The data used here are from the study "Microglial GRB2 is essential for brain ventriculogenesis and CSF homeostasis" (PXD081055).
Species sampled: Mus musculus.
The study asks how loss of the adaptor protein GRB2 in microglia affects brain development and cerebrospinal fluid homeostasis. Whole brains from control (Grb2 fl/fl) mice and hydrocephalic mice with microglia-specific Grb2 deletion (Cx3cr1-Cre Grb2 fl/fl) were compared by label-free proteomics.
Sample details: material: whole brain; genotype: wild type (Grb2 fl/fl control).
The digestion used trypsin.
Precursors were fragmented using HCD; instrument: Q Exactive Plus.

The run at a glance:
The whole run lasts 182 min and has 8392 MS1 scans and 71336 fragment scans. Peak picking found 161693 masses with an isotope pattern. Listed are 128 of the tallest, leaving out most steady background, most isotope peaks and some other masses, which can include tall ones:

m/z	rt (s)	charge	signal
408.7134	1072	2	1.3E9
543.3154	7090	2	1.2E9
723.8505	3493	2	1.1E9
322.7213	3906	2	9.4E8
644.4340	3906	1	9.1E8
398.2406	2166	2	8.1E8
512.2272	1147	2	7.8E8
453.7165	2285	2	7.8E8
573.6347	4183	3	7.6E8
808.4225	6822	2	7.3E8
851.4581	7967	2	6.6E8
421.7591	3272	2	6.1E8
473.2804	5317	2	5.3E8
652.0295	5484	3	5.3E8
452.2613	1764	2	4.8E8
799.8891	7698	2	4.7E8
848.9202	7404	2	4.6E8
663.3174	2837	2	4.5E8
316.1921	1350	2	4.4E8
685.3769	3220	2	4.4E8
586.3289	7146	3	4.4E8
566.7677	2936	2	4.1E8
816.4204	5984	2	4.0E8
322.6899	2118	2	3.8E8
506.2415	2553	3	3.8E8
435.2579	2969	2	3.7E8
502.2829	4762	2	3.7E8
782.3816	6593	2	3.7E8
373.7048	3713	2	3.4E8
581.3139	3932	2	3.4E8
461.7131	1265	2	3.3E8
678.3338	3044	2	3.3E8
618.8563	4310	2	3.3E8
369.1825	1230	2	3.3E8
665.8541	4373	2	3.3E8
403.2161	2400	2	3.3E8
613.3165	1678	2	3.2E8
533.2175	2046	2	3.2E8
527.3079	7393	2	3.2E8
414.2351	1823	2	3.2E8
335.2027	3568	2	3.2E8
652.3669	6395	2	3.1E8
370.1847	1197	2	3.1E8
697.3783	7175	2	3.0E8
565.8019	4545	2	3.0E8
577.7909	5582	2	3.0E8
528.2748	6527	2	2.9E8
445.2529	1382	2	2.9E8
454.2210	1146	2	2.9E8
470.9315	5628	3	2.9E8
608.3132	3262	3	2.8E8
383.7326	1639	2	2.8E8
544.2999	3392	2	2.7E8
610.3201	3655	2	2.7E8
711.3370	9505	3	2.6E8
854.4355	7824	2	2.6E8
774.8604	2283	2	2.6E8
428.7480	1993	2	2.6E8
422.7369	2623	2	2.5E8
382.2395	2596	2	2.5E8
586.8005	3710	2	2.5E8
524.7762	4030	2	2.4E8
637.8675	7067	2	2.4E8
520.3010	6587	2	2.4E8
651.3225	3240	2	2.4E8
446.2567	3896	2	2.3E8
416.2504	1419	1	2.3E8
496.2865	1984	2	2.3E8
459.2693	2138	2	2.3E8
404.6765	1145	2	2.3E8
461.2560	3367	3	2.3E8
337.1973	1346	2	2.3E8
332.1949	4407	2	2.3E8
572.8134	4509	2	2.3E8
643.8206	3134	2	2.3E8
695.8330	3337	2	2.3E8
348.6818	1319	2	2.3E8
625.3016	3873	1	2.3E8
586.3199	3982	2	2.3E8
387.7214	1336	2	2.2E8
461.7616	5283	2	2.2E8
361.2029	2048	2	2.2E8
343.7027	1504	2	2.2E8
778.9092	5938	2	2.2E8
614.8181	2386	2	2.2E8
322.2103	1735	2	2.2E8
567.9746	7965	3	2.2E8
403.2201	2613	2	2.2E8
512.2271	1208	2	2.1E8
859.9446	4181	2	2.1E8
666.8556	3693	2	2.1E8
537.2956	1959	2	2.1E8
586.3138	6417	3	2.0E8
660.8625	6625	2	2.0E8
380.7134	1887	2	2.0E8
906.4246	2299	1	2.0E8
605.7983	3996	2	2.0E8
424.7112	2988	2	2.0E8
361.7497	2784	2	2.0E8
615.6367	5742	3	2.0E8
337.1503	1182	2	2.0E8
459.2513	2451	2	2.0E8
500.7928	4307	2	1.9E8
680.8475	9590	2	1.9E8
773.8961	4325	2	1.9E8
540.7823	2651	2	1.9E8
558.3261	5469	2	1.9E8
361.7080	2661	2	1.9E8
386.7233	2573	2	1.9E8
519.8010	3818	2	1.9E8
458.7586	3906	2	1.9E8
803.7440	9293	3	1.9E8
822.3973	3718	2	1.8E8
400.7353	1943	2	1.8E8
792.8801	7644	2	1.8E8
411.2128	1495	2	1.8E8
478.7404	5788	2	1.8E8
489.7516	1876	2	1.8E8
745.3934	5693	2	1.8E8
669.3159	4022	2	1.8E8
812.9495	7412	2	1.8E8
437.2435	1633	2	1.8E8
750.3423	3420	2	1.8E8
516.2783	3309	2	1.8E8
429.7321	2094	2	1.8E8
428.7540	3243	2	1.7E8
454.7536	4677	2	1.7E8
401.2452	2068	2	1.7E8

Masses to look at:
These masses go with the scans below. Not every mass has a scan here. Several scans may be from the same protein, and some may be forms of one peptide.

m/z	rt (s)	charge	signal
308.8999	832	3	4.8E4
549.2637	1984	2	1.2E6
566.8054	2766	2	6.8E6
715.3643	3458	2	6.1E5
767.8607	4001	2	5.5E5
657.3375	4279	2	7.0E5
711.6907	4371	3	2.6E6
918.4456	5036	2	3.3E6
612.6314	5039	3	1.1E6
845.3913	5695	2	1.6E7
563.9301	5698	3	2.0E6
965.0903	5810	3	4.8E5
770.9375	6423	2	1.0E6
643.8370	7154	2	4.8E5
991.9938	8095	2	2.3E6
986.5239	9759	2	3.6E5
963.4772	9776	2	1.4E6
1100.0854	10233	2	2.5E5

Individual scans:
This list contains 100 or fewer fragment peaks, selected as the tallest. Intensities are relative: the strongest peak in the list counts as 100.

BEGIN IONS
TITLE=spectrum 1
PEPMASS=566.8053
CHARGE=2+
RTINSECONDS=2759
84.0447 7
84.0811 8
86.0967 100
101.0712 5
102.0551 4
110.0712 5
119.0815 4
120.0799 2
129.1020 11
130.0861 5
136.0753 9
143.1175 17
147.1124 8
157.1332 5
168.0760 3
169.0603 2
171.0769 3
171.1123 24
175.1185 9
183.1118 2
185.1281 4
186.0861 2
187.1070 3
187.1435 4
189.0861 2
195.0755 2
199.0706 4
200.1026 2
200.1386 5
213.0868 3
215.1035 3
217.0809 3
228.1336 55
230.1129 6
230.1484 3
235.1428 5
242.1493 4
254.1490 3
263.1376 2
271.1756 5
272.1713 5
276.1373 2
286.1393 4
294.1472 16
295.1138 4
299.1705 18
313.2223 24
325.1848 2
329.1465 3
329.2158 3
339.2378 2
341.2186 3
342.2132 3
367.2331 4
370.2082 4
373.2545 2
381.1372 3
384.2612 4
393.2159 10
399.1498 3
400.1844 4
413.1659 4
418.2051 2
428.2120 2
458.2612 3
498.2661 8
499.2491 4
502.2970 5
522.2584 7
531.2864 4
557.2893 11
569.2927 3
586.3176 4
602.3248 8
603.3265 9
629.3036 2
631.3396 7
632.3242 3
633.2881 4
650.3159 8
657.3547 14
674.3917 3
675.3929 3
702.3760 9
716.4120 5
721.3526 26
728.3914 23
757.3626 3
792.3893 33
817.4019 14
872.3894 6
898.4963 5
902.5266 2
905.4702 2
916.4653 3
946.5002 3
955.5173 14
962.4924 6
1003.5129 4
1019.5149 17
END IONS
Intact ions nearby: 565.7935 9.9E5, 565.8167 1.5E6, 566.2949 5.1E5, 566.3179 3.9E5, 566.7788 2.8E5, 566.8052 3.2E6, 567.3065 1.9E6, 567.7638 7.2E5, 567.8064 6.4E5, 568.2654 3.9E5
Putative peptide: IGGLAAQEVM[Oxidation]K
Conf.: high, 99%
Annotation:
ion	m/z
imm E-H2O	84.0447
imm K-NH3	84.0811
imm L/I	86.0967
imm Q	101.0712
imm E	102.0551
y1-H2O	129.1020
y1-NH3	130.0861
a2	143.1175
y1	147.1124
LA-CO internal	157.1332
b2	171.1123
LA internal	185.1281
AQ internal	200.1026
a3	200.1386
b3	228.1336
y2-CH4SO	230.1484
GLA internal	242.1493
y2-H2O	276.1373
y2	294.1472
GGLA internal	299.1705
a4	313.2223
AQE internal	329.1465
y3-CH4SO	329.2158
b4	341.2186
y3	393.2159
AAQE internal	400.1844
AQEV internal	428.2120
y4-CH4SO	458.2612
y4	522.2584
y5-CH4SO	586.3176
y5-NH3	633.2881
y5	650.3159
y6-CH4SO	657.3547
y6	721.3526
y7-CH4SO	728.3914
y7	792.3893
y9-CH4SO	898.4963
y8	905.4702
y10-CH4SO	955.5173
y9	962.4924
y10	1019.5149

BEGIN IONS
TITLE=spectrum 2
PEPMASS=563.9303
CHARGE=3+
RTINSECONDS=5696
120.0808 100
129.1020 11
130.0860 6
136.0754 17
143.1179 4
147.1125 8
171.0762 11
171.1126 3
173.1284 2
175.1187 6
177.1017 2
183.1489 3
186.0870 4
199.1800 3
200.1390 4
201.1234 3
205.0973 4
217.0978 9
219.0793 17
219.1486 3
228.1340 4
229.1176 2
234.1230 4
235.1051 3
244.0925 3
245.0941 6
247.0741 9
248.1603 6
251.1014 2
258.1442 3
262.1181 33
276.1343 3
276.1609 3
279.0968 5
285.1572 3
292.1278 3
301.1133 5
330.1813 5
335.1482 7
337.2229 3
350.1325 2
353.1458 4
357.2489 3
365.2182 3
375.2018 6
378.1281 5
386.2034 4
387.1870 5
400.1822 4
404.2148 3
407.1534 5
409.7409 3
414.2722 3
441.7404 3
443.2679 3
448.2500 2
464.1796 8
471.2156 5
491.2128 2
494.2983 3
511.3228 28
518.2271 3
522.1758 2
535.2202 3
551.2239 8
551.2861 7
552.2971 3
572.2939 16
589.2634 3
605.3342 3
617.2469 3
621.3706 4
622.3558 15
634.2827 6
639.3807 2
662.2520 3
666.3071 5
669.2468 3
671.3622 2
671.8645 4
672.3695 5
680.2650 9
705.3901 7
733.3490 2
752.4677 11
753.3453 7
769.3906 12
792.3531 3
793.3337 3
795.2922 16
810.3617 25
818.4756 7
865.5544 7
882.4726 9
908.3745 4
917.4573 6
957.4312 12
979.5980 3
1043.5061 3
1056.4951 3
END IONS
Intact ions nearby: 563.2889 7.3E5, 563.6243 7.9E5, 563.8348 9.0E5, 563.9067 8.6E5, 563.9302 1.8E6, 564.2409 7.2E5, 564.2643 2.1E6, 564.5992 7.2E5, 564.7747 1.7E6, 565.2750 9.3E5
Putative peptide: YDGQVAVFGSDFQEK
Conf.: high, 99%
Annotation:
ion	m/z
imm F	120.0808
y1-H2O	129.1020
y1-NH3	130.0860
imm Y	136.0754
y1	147.1125
a2	251.1014
y2-H2O	258.1442
y2	276.1609
b2	279.0968
GQV internal	285.1572
FGS internal	292.1278
DGQ internal	301.1133
SDF internal	350.1325
AVFG internal	375.2018
y3-H2O	386.2034
y3-NH3	387.1870
DGQV internal	400.1822
y3	404.2148
FGSD internal	407.1534
b4	464.1796
y4	551.2861
b6-NH3	617.2469
b6	634.2827
y5	666.3071
b7	733.3490
y6	753.3453
y7-H2O	792.3531
y7-NH3	793.3337
y7	810.3617
y8	957.4312
y9	1056.4951

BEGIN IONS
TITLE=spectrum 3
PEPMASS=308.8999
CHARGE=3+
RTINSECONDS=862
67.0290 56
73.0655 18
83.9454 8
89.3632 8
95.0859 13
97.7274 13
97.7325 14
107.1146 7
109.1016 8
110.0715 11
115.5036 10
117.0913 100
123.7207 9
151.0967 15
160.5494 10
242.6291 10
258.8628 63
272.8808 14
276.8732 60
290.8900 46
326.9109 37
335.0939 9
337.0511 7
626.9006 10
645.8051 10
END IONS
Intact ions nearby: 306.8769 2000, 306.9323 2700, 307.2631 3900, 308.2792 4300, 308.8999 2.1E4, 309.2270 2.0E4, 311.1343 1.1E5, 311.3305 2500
Putative peptide: none found

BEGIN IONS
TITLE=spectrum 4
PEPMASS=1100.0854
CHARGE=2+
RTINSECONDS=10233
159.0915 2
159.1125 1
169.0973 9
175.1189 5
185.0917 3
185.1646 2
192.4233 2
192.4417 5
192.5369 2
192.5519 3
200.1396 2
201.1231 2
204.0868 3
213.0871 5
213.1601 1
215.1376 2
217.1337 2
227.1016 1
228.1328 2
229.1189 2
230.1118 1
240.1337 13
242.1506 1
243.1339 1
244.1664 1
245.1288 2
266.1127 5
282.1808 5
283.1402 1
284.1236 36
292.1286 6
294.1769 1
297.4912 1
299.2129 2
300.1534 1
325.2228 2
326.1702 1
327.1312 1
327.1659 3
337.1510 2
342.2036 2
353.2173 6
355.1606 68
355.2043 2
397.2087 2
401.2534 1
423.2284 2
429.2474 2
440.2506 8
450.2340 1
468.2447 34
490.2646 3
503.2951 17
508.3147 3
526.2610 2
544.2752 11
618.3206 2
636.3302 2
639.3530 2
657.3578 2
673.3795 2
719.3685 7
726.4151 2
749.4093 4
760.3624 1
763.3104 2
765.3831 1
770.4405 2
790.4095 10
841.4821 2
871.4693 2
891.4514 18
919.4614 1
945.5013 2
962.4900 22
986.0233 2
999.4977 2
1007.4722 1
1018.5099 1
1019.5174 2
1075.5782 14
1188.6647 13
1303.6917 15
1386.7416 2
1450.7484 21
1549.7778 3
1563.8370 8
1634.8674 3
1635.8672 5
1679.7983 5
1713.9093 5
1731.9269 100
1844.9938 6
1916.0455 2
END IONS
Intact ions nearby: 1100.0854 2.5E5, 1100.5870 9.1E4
Putative peptide: DPAALPALFDLLATATDSQIR
Conf.: high, 99%
Annotation:
ion	m/z
PA internal	169.0973
y1	175.1189
a2	185.0917
DL-CO internal	201.1231
b2	213.0871
DL internal	229.1189
PAA internal	240.1337
QI internal	242.1506
b3-H2O	266.1127
ALP internal	282.1808
b3	284.1236
a4	327.1659
b4-H2O	337.1510
DLL internal	342.2036
PAAL internal	353.2173
b4	355.1606
PALF internal	429.2474
a5	440.2506
b5-H2O	450.2340
b5	468.2447
y4	503.2951
PALFD internal	544.2752
y5	618.3206
b7	636.3302
PALFDL internal	657.3578
y6	719.3685
y7	790.4095
y8	891.4514
y9	962.4900
y10	1075.5782
y11	1188.6647
y12	1303.6917
y13	1450.7484
y14	1563.8370
y15	1634.8674
y16-H2O	1713.9093
y16	1731.9269
y18	1916.0455

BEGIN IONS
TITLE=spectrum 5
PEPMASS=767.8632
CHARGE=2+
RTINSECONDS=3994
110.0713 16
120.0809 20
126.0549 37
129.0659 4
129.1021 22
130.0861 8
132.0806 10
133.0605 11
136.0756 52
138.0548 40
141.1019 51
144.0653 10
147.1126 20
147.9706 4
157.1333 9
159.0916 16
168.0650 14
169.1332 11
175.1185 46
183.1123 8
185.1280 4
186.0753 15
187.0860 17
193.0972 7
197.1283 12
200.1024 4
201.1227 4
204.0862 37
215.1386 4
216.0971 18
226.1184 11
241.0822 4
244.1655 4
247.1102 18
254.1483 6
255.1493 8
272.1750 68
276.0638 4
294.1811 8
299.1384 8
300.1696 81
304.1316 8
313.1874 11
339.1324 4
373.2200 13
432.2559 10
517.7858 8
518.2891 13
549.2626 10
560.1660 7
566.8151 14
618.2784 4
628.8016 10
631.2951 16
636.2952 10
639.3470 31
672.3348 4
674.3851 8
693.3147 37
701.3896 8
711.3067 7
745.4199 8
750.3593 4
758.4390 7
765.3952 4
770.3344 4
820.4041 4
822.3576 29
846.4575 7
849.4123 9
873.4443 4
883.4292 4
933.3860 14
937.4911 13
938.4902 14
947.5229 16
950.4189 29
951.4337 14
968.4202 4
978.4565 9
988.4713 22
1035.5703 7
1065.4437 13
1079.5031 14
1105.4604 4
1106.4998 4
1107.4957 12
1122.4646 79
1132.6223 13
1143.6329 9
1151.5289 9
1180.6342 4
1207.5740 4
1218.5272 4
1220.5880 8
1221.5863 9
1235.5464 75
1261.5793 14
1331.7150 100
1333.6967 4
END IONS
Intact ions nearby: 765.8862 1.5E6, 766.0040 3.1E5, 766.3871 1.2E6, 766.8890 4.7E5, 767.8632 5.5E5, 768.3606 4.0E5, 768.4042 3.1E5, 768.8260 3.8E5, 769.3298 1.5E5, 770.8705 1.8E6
Putative peptide: LWLGDQEGSSTADR
Conf.: high, 99%
Annotation:
ion	m/z
imm W	159.0916
y1	175.1185
a2	272.1750
b2	300.1696
y5	549.2626
y12++	618.2784
y6	636.2952
y7	693.3147
y8	822.3576
y9-NH3	933.3860
y9	950.4189
y10	1065.4437
y11	1122.4646
y12-NH3	1218.5272
y12	1235.5464

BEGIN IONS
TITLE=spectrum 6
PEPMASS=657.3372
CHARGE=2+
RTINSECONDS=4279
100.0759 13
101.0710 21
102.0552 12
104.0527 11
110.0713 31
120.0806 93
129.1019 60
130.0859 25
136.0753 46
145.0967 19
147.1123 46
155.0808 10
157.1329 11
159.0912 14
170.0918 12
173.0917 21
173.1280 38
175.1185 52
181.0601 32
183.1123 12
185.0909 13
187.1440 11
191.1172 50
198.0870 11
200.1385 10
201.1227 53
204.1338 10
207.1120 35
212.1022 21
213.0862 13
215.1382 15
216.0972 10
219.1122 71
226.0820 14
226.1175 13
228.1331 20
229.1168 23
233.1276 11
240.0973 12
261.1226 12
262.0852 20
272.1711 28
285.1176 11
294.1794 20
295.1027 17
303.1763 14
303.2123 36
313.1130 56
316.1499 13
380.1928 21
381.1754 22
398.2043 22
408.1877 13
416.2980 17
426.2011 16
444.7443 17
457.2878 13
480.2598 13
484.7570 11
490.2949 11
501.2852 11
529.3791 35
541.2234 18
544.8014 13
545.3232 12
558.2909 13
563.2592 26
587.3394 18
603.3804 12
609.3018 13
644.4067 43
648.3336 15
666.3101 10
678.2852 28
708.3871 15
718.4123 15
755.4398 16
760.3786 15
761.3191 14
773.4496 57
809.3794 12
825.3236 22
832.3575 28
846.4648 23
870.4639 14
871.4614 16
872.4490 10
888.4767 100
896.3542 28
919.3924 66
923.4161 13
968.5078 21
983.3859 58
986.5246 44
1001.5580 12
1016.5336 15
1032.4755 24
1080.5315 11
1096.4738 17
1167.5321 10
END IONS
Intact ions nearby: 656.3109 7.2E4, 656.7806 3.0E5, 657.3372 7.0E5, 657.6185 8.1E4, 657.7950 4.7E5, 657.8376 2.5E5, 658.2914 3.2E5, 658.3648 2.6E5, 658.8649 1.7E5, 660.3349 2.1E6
Putative peptide: [Gln->pyro-Glu]-QNSLDEDLIRK
Conf.: high, 99%
Annotation:
ion	m/z
imm Q	101.0710
imm E	102.0552
y1-H2O	129.1019
y1-NH3	130.0859
y1	147.1123
a2	198.0870
b2	226.0820
a3	285.1176
b3-H2O	295.1027
y2	303.2123
b3	313.1130
SLD internal	316.1499
a4	398.2043
b4-H2O	408.1877
y3	416.2980
b4	426.2011
y7++	444.7443
y8++	501.2852
y4	529.3791
b5	541.2234
y9++	544.8014
y5	644.4067
p-H2O++	648.3336
y6-H2O	755.4398
y6	773.4496
y7-H2O	870.4639
y7-NH3	871.4614
y7	888.4767
y8	1001.5580
Likely interfering peptide: FALSAMDM[Oxidation]EQR [z=2] - y1 175.1185, b2 219.1122, y2 303.1763, y6 825.3236, y7 896.3542, y8 983.3859, y9 1096.4738

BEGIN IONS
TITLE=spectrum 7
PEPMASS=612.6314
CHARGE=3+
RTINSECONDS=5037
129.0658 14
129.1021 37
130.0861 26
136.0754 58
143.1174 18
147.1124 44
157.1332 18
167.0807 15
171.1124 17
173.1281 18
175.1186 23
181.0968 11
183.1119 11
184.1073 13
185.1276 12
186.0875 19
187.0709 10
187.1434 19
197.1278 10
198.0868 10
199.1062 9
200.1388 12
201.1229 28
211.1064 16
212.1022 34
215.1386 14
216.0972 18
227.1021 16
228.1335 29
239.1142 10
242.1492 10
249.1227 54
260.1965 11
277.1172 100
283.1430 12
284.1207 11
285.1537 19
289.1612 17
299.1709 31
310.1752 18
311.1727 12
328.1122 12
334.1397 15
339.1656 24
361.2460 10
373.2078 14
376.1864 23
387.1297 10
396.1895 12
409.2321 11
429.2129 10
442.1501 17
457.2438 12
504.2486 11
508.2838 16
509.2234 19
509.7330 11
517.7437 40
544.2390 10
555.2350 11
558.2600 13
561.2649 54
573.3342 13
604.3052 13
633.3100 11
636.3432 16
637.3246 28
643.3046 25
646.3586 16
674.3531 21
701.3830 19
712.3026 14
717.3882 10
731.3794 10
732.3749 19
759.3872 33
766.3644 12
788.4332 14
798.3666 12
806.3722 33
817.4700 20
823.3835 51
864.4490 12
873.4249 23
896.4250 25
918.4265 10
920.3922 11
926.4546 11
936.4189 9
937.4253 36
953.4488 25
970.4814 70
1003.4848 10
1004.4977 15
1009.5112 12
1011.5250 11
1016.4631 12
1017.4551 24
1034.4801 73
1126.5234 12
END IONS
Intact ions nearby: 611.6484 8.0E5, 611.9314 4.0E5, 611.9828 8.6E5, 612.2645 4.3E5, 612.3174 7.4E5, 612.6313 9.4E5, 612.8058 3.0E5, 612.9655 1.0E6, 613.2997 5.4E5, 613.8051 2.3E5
Putative peptide: FEVQGLQPNGEEM[Oxidation]TLK
Conf.: high, 99%
Annotation:
ion	m/z
y1-H2O	129.1021
y1-NH3	130.0861
y1	147.1124
a2	249.1227
y2	260.1965
b2	277.1172
VQG internal	285.1537
QGL internal	299.1709
y3	361.2460
b3	376.1864
b4	504.2486
y4	508.2838
y9-NH3++	509.2234
y9++	517.7437
b5-NH3	544.2390
b5	561.2649
y5	637.3246
a6	646.3586
b6	674.3531
y7-CH4SO	759.3872
y6	766.3644
y7-NH3	806.3722
y7	823.3835
y8-CH4SO	873.4249
y8-NH3	920.3922
y8	937.4253
y9-CH4SO	970.4814
y9-H2O	1016.4631
y9-NH3	1017.4551
y9	1034.4801

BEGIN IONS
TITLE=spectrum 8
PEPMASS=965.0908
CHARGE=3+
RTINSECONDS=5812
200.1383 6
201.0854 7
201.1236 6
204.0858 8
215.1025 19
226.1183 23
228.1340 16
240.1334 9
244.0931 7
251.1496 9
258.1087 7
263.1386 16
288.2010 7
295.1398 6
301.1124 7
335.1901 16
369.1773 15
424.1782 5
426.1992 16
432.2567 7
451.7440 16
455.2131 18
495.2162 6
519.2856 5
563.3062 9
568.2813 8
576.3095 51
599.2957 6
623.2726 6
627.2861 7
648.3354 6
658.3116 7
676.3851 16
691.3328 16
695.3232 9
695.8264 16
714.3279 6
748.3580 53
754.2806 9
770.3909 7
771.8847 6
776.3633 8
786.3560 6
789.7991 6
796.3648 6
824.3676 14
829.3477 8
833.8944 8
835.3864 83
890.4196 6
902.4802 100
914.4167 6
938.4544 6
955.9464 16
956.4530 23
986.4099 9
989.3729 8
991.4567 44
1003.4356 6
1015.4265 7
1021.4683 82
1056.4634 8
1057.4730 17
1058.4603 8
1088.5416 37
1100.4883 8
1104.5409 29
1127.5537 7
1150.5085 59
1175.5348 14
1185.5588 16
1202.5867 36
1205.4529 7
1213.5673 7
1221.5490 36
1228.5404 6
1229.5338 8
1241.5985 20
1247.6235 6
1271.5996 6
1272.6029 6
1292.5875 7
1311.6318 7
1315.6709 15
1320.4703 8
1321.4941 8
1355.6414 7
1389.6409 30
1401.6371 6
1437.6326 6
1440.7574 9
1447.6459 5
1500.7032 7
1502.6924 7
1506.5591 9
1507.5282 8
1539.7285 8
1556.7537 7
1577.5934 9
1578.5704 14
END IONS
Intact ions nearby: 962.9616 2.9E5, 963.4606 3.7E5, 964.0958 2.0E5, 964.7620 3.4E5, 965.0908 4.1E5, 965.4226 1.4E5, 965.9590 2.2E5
Putative peptide: DVAGPQSESDLEESGPAAEWSGDGSGSLR via the M+3 peak
Conf.: fairly high, 95%
Annotation:
ion	m/z
b2	215.1025
AGP internal	226.1183
VAG internal	228.1340
PAA internal	240.1334
y2	288.2010
PAAE internal	369.1773
y4	432.2567
y5	519.2856
y6	576.3095
y7	691.3328
y14++	695.3232
y14++ 13C	695.8264
y8	748.3580
y9	835.3864
b10	986.4099
y10	1021.4683
y11	1150.5085
y12	1221.5490
b12	1228.5404
b12 13C	1229.5338
y13	1292.5875
y14	1389.6409

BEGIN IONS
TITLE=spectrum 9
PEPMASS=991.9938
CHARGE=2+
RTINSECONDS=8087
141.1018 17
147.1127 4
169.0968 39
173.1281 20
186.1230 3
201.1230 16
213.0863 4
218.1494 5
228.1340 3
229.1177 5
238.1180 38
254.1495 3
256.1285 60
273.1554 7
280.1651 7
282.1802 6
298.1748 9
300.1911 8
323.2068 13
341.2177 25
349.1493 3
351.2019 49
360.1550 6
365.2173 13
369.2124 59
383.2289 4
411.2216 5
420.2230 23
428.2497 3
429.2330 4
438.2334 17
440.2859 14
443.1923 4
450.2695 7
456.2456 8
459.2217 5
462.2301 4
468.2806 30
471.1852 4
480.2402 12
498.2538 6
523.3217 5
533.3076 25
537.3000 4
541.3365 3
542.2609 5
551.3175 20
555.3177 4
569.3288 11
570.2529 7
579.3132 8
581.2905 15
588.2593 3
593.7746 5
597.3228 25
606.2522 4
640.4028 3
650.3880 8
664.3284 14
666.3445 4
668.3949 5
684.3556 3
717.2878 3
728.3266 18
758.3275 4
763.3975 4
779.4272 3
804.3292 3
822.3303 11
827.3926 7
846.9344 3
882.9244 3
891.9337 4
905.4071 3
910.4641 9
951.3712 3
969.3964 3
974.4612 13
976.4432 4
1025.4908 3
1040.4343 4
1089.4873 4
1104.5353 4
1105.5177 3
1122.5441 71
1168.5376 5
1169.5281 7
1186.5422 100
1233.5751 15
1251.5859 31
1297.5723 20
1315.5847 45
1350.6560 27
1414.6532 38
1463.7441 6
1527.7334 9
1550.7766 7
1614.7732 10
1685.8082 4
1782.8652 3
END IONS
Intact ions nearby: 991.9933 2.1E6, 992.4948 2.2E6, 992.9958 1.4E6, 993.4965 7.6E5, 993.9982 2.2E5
Putative peptide: SLPASLVEPDFVM[Oxidation]TDFAK
Conf.: high, 99%
Annotation:
ion	m/z
PA-CO internal	141.1018
y1	147.1127
PA internal	169.0968
a2	173.1281
b2	201.1230
PD internal	213.0863
y2	218.1494
VE internal	229.1177
PAS-H2O internal	238.1180
PAS internal	256.1285
b3-H2O	280.1651
LPA internal	282.1802
b3	298.1748
SLV internal	300.1911
a4	341.2177
b4-H2O	351.2019
PDF internal	360.1550
y3	365.2173
b4	369.2124
a5	428.2497
SLVE internal	429.2330
b5-H2O	438.2334
b5	456.2456
PDFV internal	459.2217
y4-H2O	462.2301
PASLV internal	468.2806
y4	480.2402
a6	541.3365
b6-H2O	551.3175
b6	569.3288
y5	581.2905
y10++	593.7746
PASLVE internal	597.3228
a7	640.4028
b7-H2O	650.3880
y6-CH4SO	664.3284
b7	668.3949
y6	728.3266
y7-CH4SO	763.3975
b8-H2O	779.4272
y7	827.3926
y16-H2O++	882.9244
y16++	891.9337
y8-CH4SO	910.4641
y8	974.4612
y9-CH4SO	1025.4908
y9	1089.4873
y10-CH4SO	1122.5441
y10-H2O	1168.5376
y10-NH3	1169.5281
y10	1186.5422
y11-CH4SO	1251.5859
y11-H2O	1297.5723
y11	1315.5847
y12-CH4SO	1350.6560
y12	1414.6532
y13-CH4SO	1463.7441
y13	1527.7334
y14-CH4SO	1550.7766
y14	1614.7732
y15	1685.8082
y16	1782.8652

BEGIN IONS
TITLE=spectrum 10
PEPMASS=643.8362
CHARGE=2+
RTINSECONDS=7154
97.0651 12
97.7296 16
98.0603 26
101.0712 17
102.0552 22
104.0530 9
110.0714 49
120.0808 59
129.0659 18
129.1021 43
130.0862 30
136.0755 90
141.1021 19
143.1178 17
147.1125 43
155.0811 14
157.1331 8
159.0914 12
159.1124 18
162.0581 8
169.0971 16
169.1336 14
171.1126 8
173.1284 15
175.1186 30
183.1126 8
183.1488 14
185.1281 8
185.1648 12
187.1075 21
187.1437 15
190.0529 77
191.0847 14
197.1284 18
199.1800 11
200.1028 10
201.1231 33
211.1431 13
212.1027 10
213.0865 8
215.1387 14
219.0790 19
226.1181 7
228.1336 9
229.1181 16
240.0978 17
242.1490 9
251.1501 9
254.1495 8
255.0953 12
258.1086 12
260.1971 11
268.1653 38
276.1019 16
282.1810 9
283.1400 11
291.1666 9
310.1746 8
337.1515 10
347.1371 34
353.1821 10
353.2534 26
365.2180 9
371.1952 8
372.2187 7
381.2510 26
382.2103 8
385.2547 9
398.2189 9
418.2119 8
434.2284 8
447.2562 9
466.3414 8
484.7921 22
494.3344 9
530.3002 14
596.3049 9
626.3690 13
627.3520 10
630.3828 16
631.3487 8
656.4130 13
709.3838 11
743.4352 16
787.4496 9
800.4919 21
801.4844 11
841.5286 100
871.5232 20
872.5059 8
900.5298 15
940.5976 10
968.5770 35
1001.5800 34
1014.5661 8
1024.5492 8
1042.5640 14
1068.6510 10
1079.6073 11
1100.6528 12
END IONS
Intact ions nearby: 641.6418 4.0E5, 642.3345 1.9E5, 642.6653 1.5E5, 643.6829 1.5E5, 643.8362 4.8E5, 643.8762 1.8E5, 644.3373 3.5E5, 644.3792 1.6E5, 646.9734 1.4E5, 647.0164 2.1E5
Putative peptide: [Acetyl]-M[Oxidation]EPAGLEQILK
Conf.: high, 99%
Annotation:
ion	m/z
imm Q	101.0712
imm E	102.0552
imm M	104.0530
y1-H2O	129.1021
y1-NH3	130.0862
y1	147.1125
a1	162.0581
b1	190.0529
b2-CH4SO	255.0953
y2	260.1971
y9++	484.7921
y5	630.3828
y7	800.4919
y8	871.5232
y9	968.5770
y10-H2O	1079.6073

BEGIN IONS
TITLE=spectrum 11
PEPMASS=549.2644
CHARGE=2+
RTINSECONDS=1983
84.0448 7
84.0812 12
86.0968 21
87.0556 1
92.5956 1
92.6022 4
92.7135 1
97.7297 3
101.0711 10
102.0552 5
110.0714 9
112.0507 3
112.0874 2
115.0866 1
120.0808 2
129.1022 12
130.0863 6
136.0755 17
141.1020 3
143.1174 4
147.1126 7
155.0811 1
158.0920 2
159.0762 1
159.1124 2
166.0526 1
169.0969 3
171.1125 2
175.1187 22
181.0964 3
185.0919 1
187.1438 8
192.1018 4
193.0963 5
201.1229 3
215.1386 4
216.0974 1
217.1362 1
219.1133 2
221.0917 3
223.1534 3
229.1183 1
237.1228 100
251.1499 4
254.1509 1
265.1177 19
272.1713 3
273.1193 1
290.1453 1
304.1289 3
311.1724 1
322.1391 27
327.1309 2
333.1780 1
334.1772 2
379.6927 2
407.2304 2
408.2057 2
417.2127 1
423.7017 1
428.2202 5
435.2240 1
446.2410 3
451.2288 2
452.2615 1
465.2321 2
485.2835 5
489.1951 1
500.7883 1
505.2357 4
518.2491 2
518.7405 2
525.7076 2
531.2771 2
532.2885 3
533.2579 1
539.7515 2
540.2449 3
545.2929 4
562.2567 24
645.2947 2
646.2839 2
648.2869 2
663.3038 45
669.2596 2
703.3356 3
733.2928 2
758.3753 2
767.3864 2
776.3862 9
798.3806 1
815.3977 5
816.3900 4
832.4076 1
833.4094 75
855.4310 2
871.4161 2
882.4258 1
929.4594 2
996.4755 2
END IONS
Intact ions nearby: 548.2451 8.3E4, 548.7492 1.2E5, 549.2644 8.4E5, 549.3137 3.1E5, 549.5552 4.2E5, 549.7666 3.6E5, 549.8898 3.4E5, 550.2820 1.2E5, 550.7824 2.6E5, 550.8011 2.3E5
Putative peptide: TYGLTGSQDR
Conf.: high, 99%
Annotation:
ion	m/z
imm Q-NH3	84.0448
imm L/I	86.0968
imm Q	101.0711
imm R-NH3	112.0874
imm Y	136.0755
GL-CO internal	143.1174
y1-NH3	158.0920
TG internal	159.0762
GL internal	171.1125
y1	175.1187
LT-CO internal	187.1438
YG-CO internal	193.0963
LT internal	215.1386
SQ internal	216.0974
YG internal	221.0917
a2	237.1228
b2	265.1177
y2-NH3	273.1193
y2	290.1453
b3-H2O	304.1289
b3	322.1391
YGL internal	334.1772
y7-H2O++	379.6927
a4	407.2304
y8-H2O++	408.2057
y8++	417.2127
b4	435.2240
y4	505.2357
y5	562.2567
y6-H2O	645.2947
y6-NH3	646.2839
y6	663.3038
y7-H2O	758.3753
y7	776.3862
y8-H2O	815.3977
y8-NH3	816.3900
y8	833.4094
y9	996.4755

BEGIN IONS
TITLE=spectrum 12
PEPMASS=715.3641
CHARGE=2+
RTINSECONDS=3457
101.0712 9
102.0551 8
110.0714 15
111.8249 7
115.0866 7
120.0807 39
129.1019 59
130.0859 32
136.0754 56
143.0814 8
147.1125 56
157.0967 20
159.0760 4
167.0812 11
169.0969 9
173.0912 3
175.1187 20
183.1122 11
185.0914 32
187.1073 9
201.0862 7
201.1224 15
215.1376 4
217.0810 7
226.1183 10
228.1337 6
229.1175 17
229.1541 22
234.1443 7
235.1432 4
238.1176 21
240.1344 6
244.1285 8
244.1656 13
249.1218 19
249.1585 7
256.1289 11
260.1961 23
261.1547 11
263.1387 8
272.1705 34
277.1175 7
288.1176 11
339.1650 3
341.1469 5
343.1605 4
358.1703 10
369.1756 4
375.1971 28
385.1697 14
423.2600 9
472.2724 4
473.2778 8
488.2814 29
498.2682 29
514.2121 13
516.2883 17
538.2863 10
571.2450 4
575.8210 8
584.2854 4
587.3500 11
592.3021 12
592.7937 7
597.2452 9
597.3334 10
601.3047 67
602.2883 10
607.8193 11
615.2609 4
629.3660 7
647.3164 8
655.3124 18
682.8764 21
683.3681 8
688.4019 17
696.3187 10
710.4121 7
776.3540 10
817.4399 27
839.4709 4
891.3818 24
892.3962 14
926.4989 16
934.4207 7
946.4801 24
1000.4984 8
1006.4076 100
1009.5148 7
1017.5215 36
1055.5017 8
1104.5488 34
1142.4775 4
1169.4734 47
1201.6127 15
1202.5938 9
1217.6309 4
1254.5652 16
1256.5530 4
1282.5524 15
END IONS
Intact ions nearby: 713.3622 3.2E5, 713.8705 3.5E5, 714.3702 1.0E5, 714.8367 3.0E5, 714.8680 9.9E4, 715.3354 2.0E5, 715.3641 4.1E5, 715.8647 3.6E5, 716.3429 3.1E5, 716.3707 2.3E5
Putative peptide: LDPSAEETVINNK
Conf.: high, 99%
Annotation:
ion	m/z
imm E	102.0551
y1-H2O	129.1019
y1-NH3	130.0859
y1	147.1125
a2	201.1224
b2	229.1175
PSA-H2O internal	238.1176
y2-NH3	244.1285
PSA internal	256.1289
y2	261.1547
SAE internal	288.1176
y3-NH3	358.1703
y3	375.1971
PSAE internal	385.1697
y4	488.2814
PSAEE internal	514.2121
y5	587.3500
y11-H2O++	592.3021
y11-NH3++	592.7937
y11++	601.3047
PSAEET internal	615.2609
y6	688.4019
y7	817.4399
y8	946.4801
y9-NH3	1000.4984
y9	1017.5215
y10	1104.5488
y11	1201.6127

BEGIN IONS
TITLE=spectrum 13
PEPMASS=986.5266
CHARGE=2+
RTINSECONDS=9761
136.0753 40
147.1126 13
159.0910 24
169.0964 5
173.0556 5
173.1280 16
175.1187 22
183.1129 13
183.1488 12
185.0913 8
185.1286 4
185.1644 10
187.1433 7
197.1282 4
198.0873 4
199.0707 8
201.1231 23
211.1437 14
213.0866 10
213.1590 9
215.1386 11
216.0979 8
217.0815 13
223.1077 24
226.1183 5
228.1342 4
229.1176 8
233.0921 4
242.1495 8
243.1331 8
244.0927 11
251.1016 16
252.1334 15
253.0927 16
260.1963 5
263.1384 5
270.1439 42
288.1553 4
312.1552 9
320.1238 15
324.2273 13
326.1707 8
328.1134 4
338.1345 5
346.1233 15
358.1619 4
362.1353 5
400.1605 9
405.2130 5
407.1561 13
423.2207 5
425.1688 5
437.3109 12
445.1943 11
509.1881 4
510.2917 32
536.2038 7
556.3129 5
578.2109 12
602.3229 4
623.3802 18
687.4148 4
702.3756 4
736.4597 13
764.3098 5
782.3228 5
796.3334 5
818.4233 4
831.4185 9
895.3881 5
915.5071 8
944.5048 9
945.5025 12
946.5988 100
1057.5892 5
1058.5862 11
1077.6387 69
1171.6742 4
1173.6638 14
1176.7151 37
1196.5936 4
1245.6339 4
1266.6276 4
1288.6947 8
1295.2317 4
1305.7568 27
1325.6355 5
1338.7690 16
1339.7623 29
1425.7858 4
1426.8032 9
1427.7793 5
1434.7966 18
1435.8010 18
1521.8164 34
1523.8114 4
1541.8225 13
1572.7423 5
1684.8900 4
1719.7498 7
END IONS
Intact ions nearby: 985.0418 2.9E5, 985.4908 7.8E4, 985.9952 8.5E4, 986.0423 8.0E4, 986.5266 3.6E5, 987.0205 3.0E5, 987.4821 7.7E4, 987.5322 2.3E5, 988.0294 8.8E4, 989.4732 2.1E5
Putative peptide: ISSYSEEVMPLLLSYLK
Conf.: high, 99%
Annotation:
ion	m/z
imm Y	136.0753
y1	147.1126
a2	173.1280
b2-H2O	183.1129
PL-CO internal	183.1488
SE-H2O internal	199.0707
b2	201.1231
PL internal	211.1437
SE internal	217.0815
SY-CO internal	223.1077
EV internal	229.1176
SY-H2O internal	233.0921
SY internal	251.1016
y2	260.1963
b3-H2O	270.1439
b3	288.1553
SSY-H2O internal	320.1238
PLL internal	324.2273
SEE-H2O internal	328.1134
SSY internal	338.1345
SEE internal	346.1233
EEV internal	358.1619
SSYS internal	425.1688
PLLL internal	437.3109
SEEV internal	445.1943
YSEE internal	509.1881
y4	510.2917
y5	623.3802
y6	736.4597
b7	796.3334
y8	946.5988
y9	1077.6387
y10	1176.7151
y11	1305.7568
y12	1434.7966
y12 13C	1435.8010
y13	1521.8164
y14	1684.8900

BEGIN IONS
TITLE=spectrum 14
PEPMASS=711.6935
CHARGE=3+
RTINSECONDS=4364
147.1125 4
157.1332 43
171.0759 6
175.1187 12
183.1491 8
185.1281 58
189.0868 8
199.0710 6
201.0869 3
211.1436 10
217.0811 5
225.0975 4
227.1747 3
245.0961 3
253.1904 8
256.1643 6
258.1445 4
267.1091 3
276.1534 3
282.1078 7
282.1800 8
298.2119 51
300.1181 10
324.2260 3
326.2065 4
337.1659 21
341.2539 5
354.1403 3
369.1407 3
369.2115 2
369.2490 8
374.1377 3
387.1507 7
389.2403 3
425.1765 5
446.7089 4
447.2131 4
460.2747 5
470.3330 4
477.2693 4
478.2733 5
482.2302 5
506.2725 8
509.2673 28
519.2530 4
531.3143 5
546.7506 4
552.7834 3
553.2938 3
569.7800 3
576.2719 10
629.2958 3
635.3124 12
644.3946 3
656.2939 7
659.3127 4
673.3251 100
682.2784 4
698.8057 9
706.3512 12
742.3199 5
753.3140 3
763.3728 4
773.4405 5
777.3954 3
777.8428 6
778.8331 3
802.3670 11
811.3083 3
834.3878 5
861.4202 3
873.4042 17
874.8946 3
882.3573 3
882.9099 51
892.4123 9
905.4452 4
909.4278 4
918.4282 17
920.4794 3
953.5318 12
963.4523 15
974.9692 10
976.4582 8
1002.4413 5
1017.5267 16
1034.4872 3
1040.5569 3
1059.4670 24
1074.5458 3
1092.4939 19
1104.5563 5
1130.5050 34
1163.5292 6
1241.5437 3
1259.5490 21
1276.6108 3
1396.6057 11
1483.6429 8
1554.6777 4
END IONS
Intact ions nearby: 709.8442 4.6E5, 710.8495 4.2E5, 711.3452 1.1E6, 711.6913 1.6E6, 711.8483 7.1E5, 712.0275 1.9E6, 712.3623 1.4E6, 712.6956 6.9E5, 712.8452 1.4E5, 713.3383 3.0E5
Putative peptide: ALLAPLASHEAGEAEPGSQER
Conf.: high, 99%
Annotation:
ion	m/z
a2	157.1332
y1	175.1187
PL-CO internal	183.1491
b2	185.1281
EA internal	201.0869
PL internal	211.1436
SH internal	225.0975
LL internal	227.1747
HE internal	267.1091
LAP internal	282.1800
b3	298.2119
y6++	337.1659
a4	341.2539
SHE internal	354.1403
PLAS internal	369.2115
b4	369.2490
EAGE internal	387.1507
ASHE internal	425.1765
PLASH internal	506.2725
y4	519.2530
y5	576.2719
PLASHE internal	635.3124
y6-NH3	656.2939
y6	673.3251
y13++	698.8057
y14++	742.3199
y15++	777.8428
y7	802.3670
y16++	834.3878
y8	873.4042
y17++	882.9099
y18-H2O++	909.4278
y18++	918.4282
y19++	974.9692
y9	1002.4413
y10	1059.4670
y11	1130.5050
y12-H2O	1241.5437
y12	1259.5490
y13	1396.6057
y14	1483.6429
y15	1554.6777

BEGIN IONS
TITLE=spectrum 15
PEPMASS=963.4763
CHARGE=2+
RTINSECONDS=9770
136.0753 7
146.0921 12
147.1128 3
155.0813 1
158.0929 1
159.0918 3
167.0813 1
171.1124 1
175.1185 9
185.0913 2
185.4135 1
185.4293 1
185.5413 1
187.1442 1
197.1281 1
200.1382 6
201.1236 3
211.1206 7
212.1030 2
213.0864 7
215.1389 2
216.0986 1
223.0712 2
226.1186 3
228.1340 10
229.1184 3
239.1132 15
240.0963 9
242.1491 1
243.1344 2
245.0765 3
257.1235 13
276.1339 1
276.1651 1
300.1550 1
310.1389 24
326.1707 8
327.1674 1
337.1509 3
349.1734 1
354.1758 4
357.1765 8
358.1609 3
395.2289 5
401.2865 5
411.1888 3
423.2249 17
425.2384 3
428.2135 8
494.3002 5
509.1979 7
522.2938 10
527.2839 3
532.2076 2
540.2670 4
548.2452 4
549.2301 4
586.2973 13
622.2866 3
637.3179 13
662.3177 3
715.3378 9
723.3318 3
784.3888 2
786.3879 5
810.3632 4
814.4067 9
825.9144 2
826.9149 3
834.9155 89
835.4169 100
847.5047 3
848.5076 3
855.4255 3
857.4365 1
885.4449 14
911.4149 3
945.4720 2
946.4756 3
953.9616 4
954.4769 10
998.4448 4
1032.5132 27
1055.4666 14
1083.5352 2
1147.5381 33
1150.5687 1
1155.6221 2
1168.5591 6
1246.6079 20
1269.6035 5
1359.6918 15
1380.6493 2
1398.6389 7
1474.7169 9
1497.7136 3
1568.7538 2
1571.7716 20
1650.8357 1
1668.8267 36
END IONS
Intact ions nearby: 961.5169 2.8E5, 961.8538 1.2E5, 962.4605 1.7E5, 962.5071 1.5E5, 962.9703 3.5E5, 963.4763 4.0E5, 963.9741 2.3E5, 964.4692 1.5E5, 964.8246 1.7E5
Putative peptide: not identified

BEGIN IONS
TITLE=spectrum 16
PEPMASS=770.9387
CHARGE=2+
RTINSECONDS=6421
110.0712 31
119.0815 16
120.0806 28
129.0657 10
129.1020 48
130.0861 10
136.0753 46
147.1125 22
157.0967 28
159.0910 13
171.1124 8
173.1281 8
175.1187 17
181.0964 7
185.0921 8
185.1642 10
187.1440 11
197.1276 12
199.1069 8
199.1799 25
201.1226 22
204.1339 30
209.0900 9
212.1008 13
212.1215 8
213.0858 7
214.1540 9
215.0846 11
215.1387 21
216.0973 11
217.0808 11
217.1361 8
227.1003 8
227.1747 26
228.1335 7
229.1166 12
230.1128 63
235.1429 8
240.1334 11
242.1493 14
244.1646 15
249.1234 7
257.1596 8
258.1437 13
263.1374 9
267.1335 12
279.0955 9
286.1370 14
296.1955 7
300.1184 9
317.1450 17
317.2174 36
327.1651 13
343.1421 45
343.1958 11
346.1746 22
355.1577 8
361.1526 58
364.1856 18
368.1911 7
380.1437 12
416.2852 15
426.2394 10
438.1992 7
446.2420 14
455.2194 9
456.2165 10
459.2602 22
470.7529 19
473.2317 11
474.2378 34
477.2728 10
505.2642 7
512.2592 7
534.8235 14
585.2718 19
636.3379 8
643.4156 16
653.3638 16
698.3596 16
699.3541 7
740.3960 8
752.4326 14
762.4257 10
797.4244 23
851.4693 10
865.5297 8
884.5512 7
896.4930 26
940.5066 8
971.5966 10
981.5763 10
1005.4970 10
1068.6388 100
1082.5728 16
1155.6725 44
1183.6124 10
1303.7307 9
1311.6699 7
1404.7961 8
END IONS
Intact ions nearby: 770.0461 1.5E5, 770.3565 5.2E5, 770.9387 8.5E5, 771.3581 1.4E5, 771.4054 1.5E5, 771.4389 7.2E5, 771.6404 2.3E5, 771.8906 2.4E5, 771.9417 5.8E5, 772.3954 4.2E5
Putative peptide: GVTQSPSLQNLVLGK
Conf.: high, 99%
Annotation:
ion	m/z
a2	129.1020
y1-NH3	130.0861
y1	147.1125
b2	157.0967
y2	204.1339
b3-H2O	240.1334
b3	258.1437
TQS internal	317.1450
y3	317.2174
b4-H2O	368.1911
y4	416.2852
b5-H2O	455.2194
b5	473.2317
y10++	534.8235
y6	643.4156
PSLQNL internal	653.3638
p-NH3++	762.4257
y8	884.5512
y10	1068.6388
y11	1155.6725

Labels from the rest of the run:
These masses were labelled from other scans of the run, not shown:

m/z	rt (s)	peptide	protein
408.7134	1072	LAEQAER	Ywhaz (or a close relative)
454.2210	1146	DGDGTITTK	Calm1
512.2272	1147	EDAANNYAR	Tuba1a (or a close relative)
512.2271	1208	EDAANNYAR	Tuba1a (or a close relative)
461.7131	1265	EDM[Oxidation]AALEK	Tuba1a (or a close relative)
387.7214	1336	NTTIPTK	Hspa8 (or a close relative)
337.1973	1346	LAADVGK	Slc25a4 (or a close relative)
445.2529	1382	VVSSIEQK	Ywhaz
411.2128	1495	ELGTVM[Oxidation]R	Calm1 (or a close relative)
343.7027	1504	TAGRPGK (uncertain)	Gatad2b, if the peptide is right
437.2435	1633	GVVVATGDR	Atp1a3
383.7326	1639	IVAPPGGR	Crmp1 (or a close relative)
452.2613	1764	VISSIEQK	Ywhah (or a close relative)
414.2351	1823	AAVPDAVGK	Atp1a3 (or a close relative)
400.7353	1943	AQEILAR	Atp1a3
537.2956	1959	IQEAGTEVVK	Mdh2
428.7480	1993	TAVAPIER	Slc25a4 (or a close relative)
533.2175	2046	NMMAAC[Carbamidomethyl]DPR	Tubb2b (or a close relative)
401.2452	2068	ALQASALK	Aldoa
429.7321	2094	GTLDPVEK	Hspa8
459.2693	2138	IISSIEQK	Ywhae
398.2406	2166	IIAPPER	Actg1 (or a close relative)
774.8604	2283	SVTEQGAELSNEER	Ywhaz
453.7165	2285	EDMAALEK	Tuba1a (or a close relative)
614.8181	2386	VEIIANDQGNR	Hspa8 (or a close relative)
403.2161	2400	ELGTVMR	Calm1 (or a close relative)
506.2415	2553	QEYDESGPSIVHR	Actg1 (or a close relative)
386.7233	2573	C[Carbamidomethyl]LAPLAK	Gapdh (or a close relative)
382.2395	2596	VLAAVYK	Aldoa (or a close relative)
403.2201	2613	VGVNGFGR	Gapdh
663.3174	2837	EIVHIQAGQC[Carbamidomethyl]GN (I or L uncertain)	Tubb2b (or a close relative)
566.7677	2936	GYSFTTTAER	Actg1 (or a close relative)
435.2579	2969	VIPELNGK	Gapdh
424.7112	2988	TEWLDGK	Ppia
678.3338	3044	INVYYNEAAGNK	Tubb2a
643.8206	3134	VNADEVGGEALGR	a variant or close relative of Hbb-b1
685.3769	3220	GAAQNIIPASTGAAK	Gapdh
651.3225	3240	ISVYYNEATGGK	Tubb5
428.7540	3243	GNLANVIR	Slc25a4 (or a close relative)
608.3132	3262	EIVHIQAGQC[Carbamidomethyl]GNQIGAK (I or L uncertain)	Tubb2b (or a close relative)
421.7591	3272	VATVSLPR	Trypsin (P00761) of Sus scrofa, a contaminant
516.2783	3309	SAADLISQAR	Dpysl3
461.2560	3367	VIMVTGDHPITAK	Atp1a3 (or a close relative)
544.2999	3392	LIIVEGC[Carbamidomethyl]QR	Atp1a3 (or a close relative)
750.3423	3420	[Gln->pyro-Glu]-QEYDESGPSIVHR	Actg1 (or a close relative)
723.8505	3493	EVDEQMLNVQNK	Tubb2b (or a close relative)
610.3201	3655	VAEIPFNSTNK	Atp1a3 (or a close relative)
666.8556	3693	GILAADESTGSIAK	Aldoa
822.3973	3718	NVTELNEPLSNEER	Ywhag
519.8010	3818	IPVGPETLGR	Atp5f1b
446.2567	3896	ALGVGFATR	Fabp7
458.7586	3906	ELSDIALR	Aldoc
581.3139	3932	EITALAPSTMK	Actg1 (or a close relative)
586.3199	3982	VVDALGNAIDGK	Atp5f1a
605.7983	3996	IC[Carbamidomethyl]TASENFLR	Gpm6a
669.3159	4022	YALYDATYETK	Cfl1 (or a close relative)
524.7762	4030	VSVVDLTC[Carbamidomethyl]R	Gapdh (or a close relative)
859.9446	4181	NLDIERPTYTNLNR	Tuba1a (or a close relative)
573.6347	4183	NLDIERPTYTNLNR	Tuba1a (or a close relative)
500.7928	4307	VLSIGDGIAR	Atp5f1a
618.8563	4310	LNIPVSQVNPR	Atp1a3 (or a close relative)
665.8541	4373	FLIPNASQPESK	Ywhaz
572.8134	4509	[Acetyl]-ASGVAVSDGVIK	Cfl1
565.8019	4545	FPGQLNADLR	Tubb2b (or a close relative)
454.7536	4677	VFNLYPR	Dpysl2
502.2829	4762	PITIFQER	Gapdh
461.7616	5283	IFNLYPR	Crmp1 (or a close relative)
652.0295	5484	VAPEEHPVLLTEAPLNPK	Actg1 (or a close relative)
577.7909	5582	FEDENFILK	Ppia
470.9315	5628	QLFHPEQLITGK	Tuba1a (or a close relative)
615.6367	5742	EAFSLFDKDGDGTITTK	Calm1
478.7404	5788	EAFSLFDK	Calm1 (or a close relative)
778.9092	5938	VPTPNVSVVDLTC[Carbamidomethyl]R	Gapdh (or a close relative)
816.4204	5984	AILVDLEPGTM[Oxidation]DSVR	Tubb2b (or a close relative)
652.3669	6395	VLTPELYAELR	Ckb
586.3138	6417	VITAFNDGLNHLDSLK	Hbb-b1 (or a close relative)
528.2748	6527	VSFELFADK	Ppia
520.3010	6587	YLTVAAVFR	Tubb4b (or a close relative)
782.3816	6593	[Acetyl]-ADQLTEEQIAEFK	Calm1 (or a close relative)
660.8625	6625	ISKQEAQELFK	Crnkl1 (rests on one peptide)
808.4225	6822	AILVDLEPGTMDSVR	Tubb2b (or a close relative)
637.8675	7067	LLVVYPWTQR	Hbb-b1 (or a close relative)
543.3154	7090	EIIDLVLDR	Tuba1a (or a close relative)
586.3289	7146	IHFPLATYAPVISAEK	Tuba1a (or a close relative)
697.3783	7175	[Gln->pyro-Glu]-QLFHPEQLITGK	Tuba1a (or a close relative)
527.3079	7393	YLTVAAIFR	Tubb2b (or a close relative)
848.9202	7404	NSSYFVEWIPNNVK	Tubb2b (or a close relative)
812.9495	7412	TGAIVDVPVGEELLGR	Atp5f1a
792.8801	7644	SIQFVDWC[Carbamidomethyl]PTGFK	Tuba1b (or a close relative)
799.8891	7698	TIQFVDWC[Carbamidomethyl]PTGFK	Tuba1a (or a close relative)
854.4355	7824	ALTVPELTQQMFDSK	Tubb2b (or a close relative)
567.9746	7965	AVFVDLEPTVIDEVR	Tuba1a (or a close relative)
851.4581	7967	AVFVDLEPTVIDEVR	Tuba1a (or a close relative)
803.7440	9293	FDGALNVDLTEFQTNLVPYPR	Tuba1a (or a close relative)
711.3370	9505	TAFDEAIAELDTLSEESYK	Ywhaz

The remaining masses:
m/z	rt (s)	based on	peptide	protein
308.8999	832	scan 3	not assigned	-
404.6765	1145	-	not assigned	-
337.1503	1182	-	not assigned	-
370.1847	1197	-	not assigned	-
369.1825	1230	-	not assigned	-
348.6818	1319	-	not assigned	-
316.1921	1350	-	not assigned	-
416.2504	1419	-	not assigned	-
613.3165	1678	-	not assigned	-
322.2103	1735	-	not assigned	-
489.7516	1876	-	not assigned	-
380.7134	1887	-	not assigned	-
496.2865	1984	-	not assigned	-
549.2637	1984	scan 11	TYGLTGSQDR	Uba1
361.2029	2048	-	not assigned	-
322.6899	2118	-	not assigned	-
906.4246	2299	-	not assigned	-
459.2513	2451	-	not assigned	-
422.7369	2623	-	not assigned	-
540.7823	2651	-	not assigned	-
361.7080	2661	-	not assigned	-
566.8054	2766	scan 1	IGGLAAQEVM[Oxidation]K	Uba1
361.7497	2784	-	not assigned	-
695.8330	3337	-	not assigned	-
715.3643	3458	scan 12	LDPSAEETVINNK	Ncoa7
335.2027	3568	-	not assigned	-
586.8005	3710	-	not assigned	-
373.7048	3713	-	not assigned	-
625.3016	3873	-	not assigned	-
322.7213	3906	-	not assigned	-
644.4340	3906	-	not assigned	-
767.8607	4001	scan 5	LWLGDQEGSSTADR	Pex5
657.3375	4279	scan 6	[Gln->pyro-Glu]-QNSLDEDLIRK	Uba1
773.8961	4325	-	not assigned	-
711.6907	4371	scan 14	ALLAPLASHEAGEAEPGSQER	Klc2
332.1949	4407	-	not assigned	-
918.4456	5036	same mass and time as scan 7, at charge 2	FEVQGLQPNGEEM[Oxidation]TLK	Uba1
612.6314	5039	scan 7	FEVQGLQPNGEEM[Oxidation]TLK	Uba1
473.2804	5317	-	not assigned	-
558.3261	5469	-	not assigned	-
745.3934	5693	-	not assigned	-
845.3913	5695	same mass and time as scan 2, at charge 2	YDGQVAVFGSDFQEK	Uba1
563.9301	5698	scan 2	YDGQVAVFGSDFQEK	Uba1
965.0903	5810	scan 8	DVAGPQSESDLEESGPAAEWSGDGSGSLR via the M+3 peak	Klc2
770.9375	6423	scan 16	GVTQSPSLQNLVLGK	Tsfm
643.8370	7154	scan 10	[Acetyl]-M[Oxidation]EPAGLEQILK	Ipo4
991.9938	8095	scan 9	SLPASLVEPDFVM[Oxidation]TDFAK	Uba1
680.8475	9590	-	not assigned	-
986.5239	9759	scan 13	ISSYSEEVMPLLLSYLK	Ipo4
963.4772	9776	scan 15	not assigned	-
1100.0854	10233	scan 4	DPAALPALFDLLATATDSQIR	Ipo4

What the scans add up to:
- Scans 1, 2, 6, 7, 9 and 11: 6 peptides of Ubiquitin-like modifier-activating enzyme 1 (Uba1, Q02053). These scans cover residues 305-322, 375-385, 401-411, 451-465, 775-784 and 958-973 of its 1058 residues.
- Scans 4, 10 and 13: 3 peptides of Importin-4 (Ipo4, Q8VI75). These scans cover residues 1-11, 34-54 and 429-445 of its 1082 residues.
- Scans 8 and 14: 2 peptides of Kinesin light chain 2 (Klc2, O88448). These scans cover residues 37-57 and 507-535 of its 599 residues.